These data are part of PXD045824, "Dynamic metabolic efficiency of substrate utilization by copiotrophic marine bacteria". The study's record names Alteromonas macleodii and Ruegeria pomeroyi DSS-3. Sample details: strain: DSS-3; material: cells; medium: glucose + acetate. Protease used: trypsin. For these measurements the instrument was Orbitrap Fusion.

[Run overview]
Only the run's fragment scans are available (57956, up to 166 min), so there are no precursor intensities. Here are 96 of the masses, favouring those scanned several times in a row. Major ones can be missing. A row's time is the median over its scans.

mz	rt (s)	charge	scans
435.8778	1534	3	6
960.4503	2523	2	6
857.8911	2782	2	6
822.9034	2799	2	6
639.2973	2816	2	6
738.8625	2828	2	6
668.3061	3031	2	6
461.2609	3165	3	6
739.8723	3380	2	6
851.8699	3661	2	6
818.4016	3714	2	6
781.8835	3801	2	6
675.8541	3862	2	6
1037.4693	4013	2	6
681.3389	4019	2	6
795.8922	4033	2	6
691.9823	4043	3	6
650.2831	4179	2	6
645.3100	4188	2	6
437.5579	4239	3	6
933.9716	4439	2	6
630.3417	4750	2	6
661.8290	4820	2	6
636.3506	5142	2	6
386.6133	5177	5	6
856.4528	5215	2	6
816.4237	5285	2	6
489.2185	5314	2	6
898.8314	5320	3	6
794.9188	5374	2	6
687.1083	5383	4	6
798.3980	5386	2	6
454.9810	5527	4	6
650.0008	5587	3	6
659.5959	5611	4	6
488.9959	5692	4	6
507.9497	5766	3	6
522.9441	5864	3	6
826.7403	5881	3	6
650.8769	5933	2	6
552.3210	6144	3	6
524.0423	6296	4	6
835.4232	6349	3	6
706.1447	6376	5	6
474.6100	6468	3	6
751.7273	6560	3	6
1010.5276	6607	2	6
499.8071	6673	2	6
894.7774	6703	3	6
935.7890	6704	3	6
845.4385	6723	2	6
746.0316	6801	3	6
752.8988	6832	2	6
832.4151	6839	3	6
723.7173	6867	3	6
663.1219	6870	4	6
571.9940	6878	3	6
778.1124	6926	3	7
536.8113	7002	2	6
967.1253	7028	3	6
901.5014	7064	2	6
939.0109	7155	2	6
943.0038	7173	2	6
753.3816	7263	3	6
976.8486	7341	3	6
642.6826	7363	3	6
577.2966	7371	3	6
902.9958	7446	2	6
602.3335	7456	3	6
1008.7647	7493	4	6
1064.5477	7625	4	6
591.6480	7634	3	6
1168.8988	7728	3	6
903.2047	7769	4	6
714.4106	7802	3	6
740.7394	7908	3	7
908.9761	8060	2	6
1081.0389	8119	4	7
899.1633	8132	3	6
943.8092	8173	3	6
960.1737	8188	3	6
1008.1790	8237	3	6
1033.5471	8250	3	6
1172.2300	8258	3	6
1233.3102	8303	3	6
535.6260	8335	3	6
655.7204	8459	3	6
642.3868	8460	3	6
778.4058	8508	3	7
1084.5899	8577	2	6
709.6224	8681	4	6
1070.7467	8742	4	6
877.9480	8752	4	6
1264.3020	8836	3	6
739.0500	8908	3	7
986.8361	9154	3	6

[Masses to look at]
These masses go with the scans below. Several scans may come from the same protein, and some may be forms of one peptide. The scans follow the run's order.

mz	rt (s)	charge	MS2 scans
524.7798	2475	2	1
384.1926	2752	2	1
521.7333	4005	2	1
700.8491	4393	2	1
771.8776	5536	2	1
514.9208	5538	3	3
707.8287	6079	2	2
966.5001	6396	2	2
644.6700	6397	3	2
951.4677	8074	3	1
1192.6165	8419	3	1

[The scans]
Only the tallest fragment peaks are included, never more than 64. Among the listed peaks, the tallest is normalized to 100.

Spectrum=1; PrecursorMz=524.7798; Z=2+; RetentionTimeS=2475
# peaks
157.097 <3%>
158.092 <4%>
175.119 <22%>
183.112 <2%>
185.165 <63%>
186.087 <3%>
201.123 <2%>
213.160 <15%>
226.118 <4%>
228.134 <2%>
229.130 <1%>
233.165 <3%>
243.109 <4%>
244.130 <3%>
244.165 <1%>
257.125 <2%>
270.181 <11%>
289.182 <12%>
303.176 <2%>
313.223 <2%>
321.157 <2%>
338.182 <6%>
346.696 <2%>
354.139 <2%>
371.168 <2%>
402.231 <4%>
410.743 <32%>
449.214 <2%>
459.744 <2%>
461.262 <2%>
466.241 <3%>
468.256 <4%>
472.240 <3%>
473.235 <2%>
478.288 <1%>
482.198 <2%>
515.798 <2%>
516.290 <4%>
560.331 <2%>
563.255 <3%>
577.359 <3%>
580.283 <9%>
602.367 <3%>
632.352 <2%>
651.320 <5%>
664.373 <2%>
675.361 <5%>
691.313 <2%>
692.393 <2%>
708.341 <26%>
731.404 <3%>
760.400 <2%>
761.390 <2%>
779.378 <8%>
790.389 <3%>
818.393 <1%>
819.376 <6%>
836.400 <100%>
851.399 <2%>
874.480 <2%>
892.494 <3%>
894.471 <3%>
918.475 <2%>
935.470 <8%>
Candidates:
  LVGAGANQYR, probability 0.99
Source protein: Uncharacterized protein (SPO3114, Q5LNT9)
Matched peaks:
m/z 157.097: int. VG
m/z 158.092: y1-NH3
m/z 175.119: y1
m/z 185.165: a2
m/z 186.087: int. AN
m/z 213.160: b2
m/z 228.134: int. VGA
m/z 243.109: int. NQ
m/z 257.125: int. GAGA
m/z 270.181: b3
m/z 321.157: y2-NH3
m/z 338.182: y2
m/z 371.168: int. GANQ
m/z 449.214: y3-NH3
m/z 466.241: y3
m/z 563.255: y4-NH3
m/z 580.283: y4
m/z 651.320: y5
m/z 691.313: y6-NH3
m/z 708.341: y6
m/z 779.378: y7
m/z 819.376: y8-NH3
m/z 836.400: y8
m/z 935.470: y9
Probable second peptide in the scan: LDKDVFRR (2+, m/z 524.80): b4 472.240, y3 478.288, y4 577.359, b7 874.480

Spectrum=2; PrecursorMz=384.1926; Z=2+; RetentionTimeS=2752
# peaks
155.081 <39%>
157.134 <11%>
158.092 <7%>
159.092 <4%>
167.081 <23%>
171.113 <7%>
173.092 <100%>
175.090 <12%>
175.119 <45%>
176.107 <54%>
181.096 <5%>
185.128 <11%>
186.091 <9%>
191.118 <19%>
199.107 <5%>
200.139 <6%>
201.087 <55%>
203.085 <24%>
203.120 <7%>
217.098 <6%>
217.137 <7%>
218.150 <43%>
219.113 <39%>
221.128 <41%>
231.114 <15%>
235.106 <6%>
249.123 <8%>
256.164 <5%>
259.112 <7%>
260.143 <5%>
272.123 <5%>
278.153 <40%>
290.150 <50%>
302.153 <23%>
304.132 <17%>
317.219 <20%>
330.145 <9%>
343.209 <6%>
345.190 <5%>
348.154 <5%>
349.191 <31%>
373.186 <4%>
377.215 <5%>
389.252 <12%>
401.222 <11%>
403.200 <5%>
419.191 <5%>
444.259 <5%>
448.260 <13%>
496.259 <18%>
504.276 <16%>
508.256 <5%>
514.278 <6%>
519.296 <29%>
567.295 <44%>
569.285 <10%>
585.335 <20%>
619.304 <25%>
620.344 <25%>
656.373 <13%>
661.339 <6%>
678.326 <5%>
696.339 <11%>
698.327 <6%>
Candidates:
  AEAFAMK, probability 0.99
Source protein: Na(+)-translocating NADH-quinone reductase subunit D (nqrD, Q5LLL9)
Matched peaks:
m/z 173.092: a2
m/z 201.087: b2
m/z 260.143: y2-H2O
m/z 272.123: b3
m/z 278.153: y2
m/z 290.150: int. AFA
m/z 330.145: int. EAF-H2O
m/z 348.154: int. EAF
m/z 349.191: y3
m/z 419.191: b4
m/z 496.259: y4
m/z 567.295: y5
m/z 678.326: y6-H2O
m/z 696.339: y6
Probable second peptide in the scan: FTAMVAK (2+, m/z 384.21): y2 218.150, b2 249.123, y3 317.219, y4 448.260, y5 519.296, y6 620.344

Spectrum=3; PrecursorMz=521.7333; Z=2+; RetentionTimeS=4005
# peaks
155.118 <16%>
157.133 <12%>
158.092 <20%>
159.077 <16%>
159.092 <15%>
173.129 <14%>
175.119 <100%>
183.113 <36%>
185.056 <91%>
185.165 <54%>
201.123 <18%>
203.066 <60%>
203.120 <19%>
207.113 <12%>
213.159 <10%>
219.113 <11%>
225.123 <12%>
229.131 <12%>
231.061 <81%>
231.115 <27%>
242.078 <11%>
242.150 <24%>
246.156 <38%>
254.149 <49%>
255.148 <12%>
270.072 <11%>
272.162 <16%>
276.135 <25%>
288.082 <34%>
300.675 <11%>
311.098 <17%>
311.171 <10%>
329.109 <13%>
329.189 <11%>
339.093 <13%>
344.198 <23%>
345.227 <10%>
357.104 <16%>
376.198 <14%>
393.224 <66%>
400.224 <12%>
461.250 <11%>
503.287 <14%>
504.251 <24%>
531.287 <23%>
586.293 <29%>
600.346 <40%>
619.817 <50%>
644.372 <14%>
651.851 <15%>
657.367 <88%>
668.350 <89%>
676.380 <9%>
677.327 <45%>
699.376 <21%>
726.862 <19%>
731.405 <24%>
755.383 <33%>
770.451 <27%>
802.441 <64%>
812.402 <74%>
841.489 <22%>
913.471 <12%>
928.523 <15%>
Candidates:
  DDGSFQFAR, probability 0.99
Source protein: Uncharacterized protein (SPO3114, Q5LNT9)
Matched peaks:
m/z 158.092: y1-NH3
m/z 175.119: y1
m/z 203.066: a2
m/z 229.131: y2-NH3
m/z 231.061: b2
m/z 246.156: y2
m/z 270.072: b3-H2O
m/z 288.082: b3
m/z 357.104: b4-H2O
m/z 376.198: y3-NH3
m/z 393.224: y3
m/z 504.251: y4-NH3
m/z 668.350: y5
m/z 755.383: y6
m/z 812.402: y7
Probable second peptide in the scan: LSALGPGGLTR (2+, m/z 521.31): b2 201.123, b3 272.162, y6 600.346, y7 657.367, y8 770.451, y9 841.489, y10 928.523

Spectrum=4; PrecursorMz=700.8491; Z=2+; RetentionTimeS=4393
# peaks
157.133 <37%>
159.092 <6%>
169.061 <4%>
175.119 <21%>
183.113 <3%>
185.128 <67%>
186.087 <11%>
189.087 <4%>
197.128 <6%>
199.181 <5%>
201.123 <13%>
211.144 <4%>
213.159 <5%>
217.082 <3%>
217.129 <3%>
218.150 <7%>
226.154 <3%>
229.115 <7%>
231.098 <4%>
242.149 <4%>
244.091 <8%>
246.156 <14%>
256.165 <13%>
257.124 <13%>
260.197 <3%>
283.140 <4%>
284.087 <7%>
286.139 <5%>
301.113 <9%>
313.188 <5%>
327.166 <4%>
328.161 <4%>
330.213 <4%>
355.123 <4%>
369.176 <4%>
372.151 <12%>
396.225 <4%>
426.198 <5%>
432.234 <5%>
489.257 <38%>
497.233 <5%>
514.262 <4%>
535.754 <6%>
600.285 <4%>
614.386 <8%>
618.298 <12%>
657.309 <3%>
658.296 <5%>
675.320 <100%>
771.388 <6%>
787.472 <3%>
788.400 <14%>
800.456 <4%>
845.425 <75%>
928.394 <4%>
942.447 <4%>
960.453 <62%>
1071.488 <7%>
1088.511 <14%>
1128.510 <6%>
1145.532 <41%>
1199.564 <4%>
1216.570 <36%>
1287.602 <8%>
Candidates:
  LAAGQDGIGEGWAR, probability 0.99
Source protein: Transcriptional regulator, ArsR family (SPO1284, Q5LTX6)
Matched peaks:
m/z 157.133: a2
m/z 159.092: imm. W
m/z 175.119: y1
m/z 185.128: b2
m/z 186.087: int. GQ
m/z 244.091: int. QD
m/z 246.156: y2
m/z 256.165: b3
m/z 257.124: int. AGQ
m/z 286.139: int. DGI
m/z 301.113: int. GQD
m/z 313.188: b4
m/z 328.161: int. AAGQ
m/z 372.151: int. AGQD
m/z 432.234: y3
m/z 489.257: y4
m/z 535.754: y10-H2O 2+
m/z 600.285: y5-H2O
m/z 618.298: y5
m/z 657.309: y6-H2O
m/z 658.296: y6-NH3
m/z 675.320: y6
m/z 788.400: y7
m/z 845.425: y8
m/z 942.447: y9-H2O
m/z 960.453: y9
m/z 1071.488: y10-NH3
m/z 1088.511: y10
m/z 1128.510: y11-NH3
m/z 1145.532: y11
m/z 1216.570: y12
m/z 1287.602: y13

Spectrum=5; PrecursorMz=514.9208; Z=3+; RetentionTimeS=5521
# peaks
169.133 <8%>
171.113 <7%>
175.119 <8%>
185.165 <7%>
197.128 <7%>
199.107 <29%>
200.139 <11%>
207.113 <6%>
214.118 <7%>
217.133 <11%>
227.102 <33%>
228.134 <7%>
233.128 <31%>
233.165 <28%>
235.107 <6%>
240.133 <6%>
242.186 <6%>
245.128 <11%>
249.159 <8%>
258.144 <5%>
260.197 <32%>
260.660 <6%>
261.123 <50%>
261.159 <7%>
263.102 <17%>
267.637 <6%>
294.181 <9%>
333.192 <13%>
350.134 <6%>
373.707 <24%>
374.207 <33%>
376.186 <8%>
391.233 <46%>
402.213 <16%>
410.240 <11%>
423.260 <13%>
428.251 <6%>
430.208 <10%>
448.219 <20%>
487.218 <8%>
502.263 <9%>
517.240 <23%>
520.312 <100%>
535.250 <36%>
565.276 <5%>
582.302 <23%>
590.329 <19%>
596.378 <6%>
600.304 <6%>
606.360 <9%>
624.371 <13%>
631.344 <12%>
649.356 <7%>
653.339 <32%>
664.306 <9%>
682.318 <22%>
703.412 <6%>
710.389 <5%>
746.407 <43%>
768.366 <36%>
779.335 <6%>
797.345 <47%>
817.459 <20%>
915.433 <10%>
Candidates:
  KGFDSFDPEPYLK, probability 0.99
Source protein: LysM domain/M23/M37 peptidase (SPO2686, Q5LQ10)
Matched peaks:
m/z 242.186: y2-H2O
m/z 260.197: y2
m/z 260.660: y4 2+
m/z 333.192: b3
m/z 350.134: int. FDS
m/z 373.707: y6 2+
m/z 374.207: int. PYL
m/z 423.260: y3
m/z 430.208: b4-H2O
m/z 448.219: b4
m/z 487.218: int. PEPY
m/z 517.240: b5-H2O
m/z 520.312: y4
m/z 535.250: b5
m/z 600.304: int. PEPYL
m/z 631.344: y5-H2O
m/z 649.356: y5
m/z 664.306: b6-H2O
m/z 682.318: b6
m/z 746.407: y6
m/z 779.335: b7-H2O
m/z 797.345: b7
Probable second peptide in the scan: EKGLPVVNIAQPFK (3+, m/z 513.97): b2 258.144, y2 294.181, y3 391.233, b4 428.251, y5 590.329, b6 624.371, y6 703.412, y7 817.459

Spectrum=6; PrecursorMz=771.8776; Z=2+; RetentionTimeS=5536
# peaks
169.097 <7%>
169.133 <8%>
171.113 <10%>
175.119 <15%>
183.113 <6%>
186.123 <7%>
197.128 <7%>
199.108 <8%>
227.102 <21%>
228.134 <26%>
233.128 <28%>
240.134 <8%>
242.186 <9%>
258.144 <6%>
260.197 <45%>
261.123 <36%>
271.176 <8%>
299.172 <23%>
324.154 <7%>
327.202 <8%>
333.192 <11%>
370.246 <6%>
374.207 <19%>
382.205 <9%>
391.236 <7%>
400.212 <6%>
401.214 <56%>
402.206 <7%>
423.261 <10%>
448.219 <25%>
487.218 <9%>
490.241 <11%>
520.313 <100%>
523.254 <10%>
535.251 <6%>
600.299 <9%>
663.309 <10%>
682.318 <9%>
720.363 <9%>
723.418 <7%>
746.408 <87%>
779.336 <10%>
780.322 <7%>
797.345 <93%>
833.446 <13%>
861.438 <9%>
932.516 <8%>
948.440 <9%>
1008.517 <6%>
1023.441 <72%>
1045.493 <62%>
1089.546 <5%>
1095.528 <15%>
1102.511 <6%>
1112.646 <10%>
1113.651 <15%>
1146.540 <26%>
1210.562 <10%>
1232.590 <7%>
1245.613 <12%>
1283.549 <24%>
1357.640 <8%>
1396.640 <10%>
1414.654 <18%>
Same neutral mass as scan 5, in a different charge state and at about the same time. Shared peaks include that scan's b4, b5, b6, b7, y2, y3, y4 and y6.
Candidates:
  KGFDSFDPEPYLK, probability 0.99
Source protein: LysM domain/M23/M37 peptidase (SPO2686, Q5LQ10)
Matched peaks:
m/z 169.097: b2-NH3
m/z 186.123: b2
m/z 199.108: int. PE-CO
m/z 227.102: int. PE
m/z 233.128: int. PY-CO
m/z 242.186: y2-H2O
m/z 260.197: y2
m/z 261.123: int. PY
m/z 324.154: int. PEP
m/z 333.192: b3
m/z 374.207: int. PYL
m/z 423.261: y3
m/z 448.219: b4
m/z 487.218: int. PEPY
m/z 520.313: y4
m/z 535.251: b5
m/z 600.299: int. PEPYL
m/z 682.318: b6
m/z 746.408: y6
m/z 779.336: b7-H2O
m/z 780.322: b7-NH3
m/z 797.345: b7
m/z 861.438: y7
m/z 1023.441: b9
m/z 1095.528: y9
m/z 1210.562: y10
m/z 1283.549: b11
m/z 1357.640: y11
m/z 1396.640: b12
m/z 1414.654: y12

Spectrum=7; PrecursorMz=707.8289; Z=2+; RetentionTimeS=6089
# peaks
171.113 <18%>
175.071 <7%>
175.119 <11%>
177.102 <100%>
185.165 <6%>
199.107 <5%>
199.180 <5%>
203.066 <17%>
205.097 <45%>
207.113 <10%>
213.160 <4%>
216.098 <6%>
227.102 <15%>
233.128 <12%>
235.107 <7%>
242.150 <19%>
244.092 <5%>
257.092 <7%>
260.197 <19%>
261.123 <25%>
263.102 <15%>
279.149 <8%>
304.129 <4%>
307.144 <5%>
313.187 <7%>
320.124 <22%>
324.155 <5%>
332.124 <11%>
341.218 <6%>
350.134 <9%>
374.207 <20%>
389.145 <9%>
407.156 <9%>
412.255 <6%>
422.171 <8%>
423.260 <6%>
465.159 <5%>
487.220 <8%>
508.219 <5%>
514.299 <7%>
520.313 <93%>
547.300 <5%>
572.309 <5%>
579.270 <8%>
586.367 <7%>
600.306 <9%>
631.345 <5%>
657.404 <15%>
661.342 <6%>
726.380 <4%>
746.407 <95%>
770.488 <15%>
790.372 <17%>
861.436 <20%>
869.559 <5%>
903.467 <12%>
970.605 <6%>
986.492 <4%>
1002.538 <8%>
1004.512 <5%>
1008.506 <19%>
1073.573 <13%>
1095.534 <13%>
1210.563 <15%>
Against scan 5, the neutral mass is about 128.10 Da lighter. Recurring here: that scan's y2, y3, y4 and y6. Moved by the same mass: that scan's b3 to 205.097 (b2 here), b4 to 320.124 (b3 here), b5 to 407.156 (b4 here).
Candidates:
  GFDSFDPEPYLK, probability 0.99
Source protein: LysM domain/M23/M37 peptidase (SPO2686, Q5LQ10)
Matched peaks:
m/z 175.071: int. DS-CO
m/z 177.102: a2
m/z 199.107: int. PE-CO
m/z 203.066: int. DS
m/z 205.097: b2
m/z 207.113: int. SF-CO
m/z 227.102: int. PE
m/z 233.128: int. PY-CO
m/z 235.107: int. SF
m/z 260.197: y2
m/z 261.123: int. PY
m/z 263.102: int. FD
m/z 320.124: b3
m/z 324.155: int. PEP
m/z 332.124: int. FDS-H2O
m/z 350.134: int. FDS
m/z 374.207: int. PYL
m/z 389.145: b4-H2O
m/z 407.156: b4
m/z 423.260: y3
m/z 465.159: int. DSFD
m/z 487.220: int. PEPY
m/z 520.313: y4
m/z 600.306: int. PEPYL
m/z 631.345: y5-H2O
m/z 746.407: y6
m/z 861.436: y7
m/z 1008.506: y8
m/z 1095.534: y9
m/z 1210.563: y10

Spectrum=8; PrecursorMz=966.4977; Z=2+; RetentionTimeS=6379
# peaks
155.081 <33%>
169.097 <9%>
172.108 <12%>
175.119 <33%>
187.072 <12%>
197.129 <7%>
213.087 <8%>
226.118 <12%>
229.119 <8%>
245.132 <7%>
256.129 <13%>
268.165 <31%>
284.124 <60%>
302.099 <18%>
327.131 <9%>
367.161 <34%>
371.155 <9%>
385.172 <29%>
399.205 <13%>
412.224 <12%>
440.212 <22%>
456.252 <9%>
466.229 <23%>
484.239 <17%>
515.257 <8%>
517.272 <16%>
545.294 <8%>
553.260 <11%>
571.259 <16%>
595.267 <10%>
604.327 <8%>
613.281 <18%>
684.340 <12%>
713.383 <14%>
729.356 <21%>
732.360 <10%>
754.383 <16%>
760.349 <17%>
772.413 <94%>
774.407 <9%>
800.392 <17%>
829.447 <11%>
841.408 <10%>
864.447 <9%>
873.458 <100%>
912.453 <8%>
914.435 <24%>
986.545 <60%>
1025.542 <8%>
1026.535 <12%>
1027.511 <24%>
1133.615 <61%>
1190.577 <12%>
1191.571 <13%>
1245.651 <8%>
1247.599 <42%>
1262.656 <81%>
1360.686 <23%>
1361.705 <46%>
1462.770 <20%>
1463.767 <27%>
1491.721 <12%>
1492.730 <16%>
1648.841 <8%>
Candidates:
  VSPGETVEFITPAGGAMLR, probability 0.99
Source protein: Transcriptional regulator, ArsR family (SPO1284, Q5LTX6)
Matched peaks:
m/z 169.097: b2-H2O
m/z 175.119: y1
m/z 226.118: int. PAG
m/z 284.124: int. PGE
m/z 371.155: int. SPGE
m/z 385.172: int. PGET
m/z 484.239: int. PGETV
m/z 553.260: b6-H2O
m/z 604.327: y6
m/z 613.281: int. PGETVE
m/z 772.413: y8
m/z 864.447: y17-H2O 2+
m/z 873.458: y9
m/z 986.545: y10
m/z 1133.615: y11
m/z 1262.656: y12
m/z 1462.770: y14
m/z 1463.767: y14 isotope
m/z 1648.841: y16
Probable second peptide in the scan: GDPGLMLGYLNAPDEAAAR (2+, m/z 965.97): b4 327.131, b5 440.212, y5 517.272, b7 684.340, y7 729.356, y8 800.392, y9 914.435, y10 1027.511, y11 1190.577, y12 1247.599, y13 1360.686, y14 1491.721

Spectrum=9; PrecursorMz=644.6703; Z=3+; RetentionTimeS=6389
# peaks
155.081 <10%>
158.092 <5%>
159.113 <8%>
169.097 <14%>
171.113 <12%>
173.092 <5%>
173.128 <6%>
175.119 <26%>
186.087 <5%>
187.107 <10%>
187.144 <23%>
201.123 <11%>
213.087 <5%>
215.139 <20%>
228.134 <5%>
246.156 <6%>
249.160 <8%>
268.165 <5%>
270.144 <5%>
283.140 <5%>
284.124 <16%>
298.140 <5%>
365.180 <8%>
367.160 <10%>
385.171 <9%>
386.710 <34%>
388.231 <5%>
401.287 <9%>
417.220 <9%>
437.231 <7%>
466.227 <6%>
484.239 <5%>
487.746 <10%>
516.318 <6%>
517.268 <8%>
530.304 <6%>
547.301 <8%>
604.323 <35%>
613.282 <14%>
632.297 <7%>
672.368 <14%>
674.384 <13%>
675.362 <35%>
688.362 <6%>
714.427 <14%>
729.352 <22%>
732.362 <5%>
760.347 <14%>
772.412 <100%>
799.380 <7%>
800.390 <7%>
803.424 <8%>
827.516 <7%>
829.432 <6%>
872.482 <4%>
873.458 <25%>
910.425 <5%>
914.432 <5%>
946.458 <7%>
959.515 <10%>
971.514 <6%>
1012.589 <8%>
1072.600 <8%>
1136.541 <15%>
The same neutral mass as scan 8, at another charge and at about the same time. The peaks in common include scan 8's y1, y6, y8 and y9.
Candidates:
  VSPGETVEFITPAGGAMLR, probability 0.99
Source protein: Transcriptional regulator, ArsR family (SPO1284, Q5LTX6)
Matched peaks:
m/z 155.081: int. PG
m/z 158.092: y1-NH3
m/z 159.113: a2
m/z 169.097: b2-H2O
m/z 173.128: int. TV-CO
m/z 175.119: y1
m/z 186.087: int. AGG
m/z 187.107: b2
m/z 187.144: int. IT-CO
m/z 201.123: int. TV
m/z 215.139: int. IT
m/z 270.144: int. TPA
m/z 283.140: int. PAGG
m/z 284.124: int. PGE
m/z 385.171: int. PGET
m/z 386.710: y8 2+
m/z 437.231: y9 2+
m/z 484.239: int. PGETV
m/z 547.301: y5
m/z 604.323: y6
m/z 613.282: int. PGETVE
m/z 675.362: y7
m/z 772.412: y8
m/z 799.380: b8
m/z 800.390: b8 isotope
m/z 873.458: y9
m/z 946.458: b9

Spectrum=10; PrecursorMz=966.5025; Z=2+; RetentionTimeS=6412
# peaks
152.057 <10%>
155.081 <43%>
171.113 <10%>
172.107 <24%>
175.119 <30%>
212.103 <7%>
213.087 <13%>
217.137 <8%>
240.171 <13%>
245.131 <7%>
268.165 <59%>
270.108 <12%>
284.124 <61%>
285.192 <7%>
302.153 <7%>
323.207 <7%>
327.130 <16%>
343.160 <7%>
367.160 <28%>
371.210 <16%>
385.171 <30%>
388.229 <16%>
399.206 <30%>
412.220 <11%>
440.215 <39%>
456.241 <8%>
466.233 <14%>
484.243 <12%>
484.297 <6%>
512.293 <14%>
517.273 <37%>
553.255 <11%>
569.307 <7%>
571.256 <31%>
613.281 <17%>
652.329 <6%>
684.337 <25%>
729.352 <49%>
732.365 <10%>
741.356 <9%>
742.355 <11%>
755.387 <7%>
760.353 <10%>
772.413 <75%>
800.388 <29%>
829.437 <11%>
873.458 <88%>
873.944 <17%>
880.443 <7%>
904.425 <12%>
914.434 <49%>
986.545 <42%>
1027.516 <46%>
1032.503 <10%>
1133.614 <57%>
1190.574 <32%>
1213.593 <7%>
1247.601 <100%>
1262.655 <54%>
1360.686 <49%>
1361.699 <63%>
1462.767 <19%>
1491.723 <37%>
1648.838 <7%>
Same neutral mass as scan 9, in a different charge state and at about the same time. Recurring here: scan 9's y1, y8 and y9.
Candidates:
  VSPGETVEFITPAGGAMLR, probability 0.99
Source protein: Transcriptional regulator, ArsR family (SPO1284, Q5LTX6)
Matched peaks:
m/z 175.119: y1
m/z 284.124: int. PGE
m/z 385.171: int. PGET
m/z 484.243: int. PGETV
m/z 553.255: b6-H2O
m/z 613.281: int. PGETVE
m/z 652.329: b7-H2O
m/z 755.387: y8-NH3
m/z 772.413: y8
m/z 873.458: y9
m/z 986.545: y10
m/z 1133.614: y11
m/z 1262.655: y12
m/z 1462.767: y14
m/z 1648.838: y16
Probable second peptide in the scan: GDPGLMLGYLNAPDEAAAR (2+, m/z 965.97): b3 270.108, b4 327.130, y4 388.229, b5 440.215, y5 517.273, b6 571.256, b7 684.337, y7 729.352, b8 741.356, y8 800.388, b9 904.425, y9 914.434, y10 1027.516, y11 1190.574, y12 1247.601, y13 1360.686, y14 1491.723

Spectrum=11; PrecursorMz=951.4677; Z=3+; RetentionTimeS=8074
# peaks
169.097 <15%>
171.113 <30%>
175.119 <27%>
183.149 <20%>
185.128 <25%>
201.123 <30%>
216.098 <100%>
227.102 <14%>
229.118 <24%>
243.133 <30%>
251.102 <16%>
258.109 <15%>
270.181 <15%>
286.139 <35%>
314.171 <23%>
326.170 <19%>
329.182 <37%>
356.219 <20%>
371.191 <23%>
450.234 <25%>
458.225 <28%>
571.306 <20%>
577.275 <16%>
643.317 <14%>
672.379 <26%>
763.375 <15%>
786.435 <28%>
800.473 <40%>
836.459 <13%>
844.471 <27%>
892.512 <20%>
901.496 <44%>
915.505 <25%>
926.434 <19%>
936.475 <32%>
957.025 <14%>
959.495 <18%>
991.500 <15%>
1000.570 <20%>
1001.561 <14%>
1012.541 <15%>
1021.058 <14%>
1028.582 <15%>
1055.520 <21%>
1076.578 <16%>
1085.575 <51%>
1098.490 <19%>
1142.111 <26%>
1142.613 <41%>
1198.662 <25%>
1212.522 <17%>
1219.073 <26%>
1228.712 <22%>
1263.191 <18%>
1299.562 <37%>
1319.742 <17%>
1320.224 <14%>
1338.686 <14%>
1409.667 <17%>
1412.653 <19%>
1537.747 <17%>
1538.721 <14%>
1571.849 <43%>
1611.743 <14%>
Candidates: unidentified
A peptide near this m/z would explain some peaks: SQLELIEQELVSQQSLLDKGLAQAGR (3+, m/z 951.85): y1 175.119, b2 216.098, b3 329.182, b4 458.225, b5 571.306, y7 672.379, y8 800.473, y9 915.505, y10 1028.582, y15 1571.849

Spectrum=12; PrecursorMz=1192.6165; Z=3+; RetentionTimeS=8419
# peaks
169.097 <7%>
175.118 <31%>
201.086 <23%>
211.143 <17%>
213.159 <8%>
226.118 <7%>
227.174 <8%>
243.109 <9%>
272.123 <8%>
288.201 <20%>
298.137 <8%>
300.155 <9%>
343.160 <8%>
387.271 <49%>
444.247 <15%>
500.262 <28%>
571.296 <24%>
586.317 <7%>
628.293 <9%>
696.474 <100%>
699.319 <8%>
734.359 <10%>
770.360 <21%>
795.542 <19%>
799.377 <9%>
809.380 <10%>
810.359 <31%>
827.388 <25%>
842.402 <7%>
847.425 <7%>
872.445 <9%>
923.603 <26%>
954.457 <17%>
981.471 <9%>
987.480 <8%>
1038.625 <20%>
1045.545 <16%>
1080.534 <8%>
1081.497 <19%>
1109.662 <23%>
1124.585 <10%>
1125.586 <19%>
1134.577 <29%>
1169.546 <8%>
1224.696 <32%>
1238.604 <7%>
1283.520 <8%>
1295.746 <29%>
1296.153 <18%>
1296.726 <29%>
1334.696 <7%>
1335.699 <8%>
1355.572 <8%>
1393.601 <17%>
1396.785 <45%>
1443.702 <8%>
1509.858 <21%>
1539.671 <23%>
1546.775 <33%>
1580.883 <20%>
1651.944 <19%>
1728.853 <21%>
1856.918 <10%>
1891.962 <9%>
Candidates:
  NDGIDIAGAPGSAVSAAEAGTVAAITADADQVPIVVIR, probability 0.90
Source protein: LysM domain/M23/M37 peptidase (SPO2686, Q5LQ10)
Matched peaks:
m/z 169.097: int. AP
m/z 175.118: y1
m/z 201.086: int. AE
m/z 211.143: int. PI
m/z 213.159: int. IV
m/z 226.118: int. GAP
m/z 272.123: int. AAE
m/z 288.201: y2
m/z 300.155: int. DIA
m/z 343.160: int. DQV
m/z 387.271: y3
m/z 628.293: b6
m/z 696.474: y6
m/z 699.319: b7
m/z 795.542: y7
m/z 809.380: b9-H2O
m/z 810.359: b9-NH3
m/z 827.388: b9
m/z 923.603: y8
m/z 981.471: b11
m/z 1038.625: y9
m/z 1109.662: y10
m/z 1224.696: y11
m/z 1238.604: b14
m/z 1295.746: y12
m/z 1396.785: y13
m/z 1509.858: y14
m/z 1580.883: y15
m/z 1651.944: y16

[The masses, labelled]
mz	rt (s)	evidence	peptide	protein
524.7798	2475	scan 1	LVGAGANQYR	Uncharacterized protein (Q5LNT9)
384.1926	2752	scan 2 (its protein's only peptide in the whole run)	AEAFAMK	nqrD (rests on one peptide)
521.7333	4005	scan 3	DDGSFQFAR	Uncharacterized protein (Q5LNT9)
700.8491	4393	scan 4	LAAGQDGIGEGWAR	Transcriptional regulator, ArsR family (Q5LTX6)
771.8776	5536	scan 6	KGFDSFDPEPYLK	LysM domain/M23/M37 peptidase (Q5LQ10)
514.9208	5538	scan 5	KGFDSFDPEPYLK	LysM domain/M23/M37 peptidase (Q5LQ10)
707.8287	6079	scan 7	GFDSFDPEPYLK	LysM domain/M23/M37 peptidase (Q5LQ10)
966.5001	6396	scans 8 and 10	VSPGETVEFITPAGGAMLR	Transcriptional regulator, ArsR family (Q5LTX6)
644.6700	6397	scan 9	VSPGETVEFITPAGGAMLR	Transcriptional regulator, ArsR family (Q5LTX6)
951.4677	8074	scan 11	not assigned	-
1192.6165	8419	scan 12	NDGIDIAGAPGSAVSAAEAGTVAAITADADQVPIVVIR	LysM domain/M23/M37 peptidase (Q5LQ10)

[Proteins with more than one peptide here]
- Scans 1 and 3: 2 peptides of Uncharacterized protein (SPO3114, Q5LNT9). These scans cover residues 14-22 and 99-108 of its 208 residues.
- Scans 4, 8, 9 and 10: 2 peptides of Transcriptional regulator, ArsR family (SPO1284, Q5LTX6). These scans cover residues 147-165 and 215-228 of its 247 residues.
- Scans 5, 6, 7 and 12: 3 peptides of LysM domain/M23/M37 peptidase (SPO2686, Q5LQ10). These scans cover residues 301-338 and 384-396 of its 396 residues.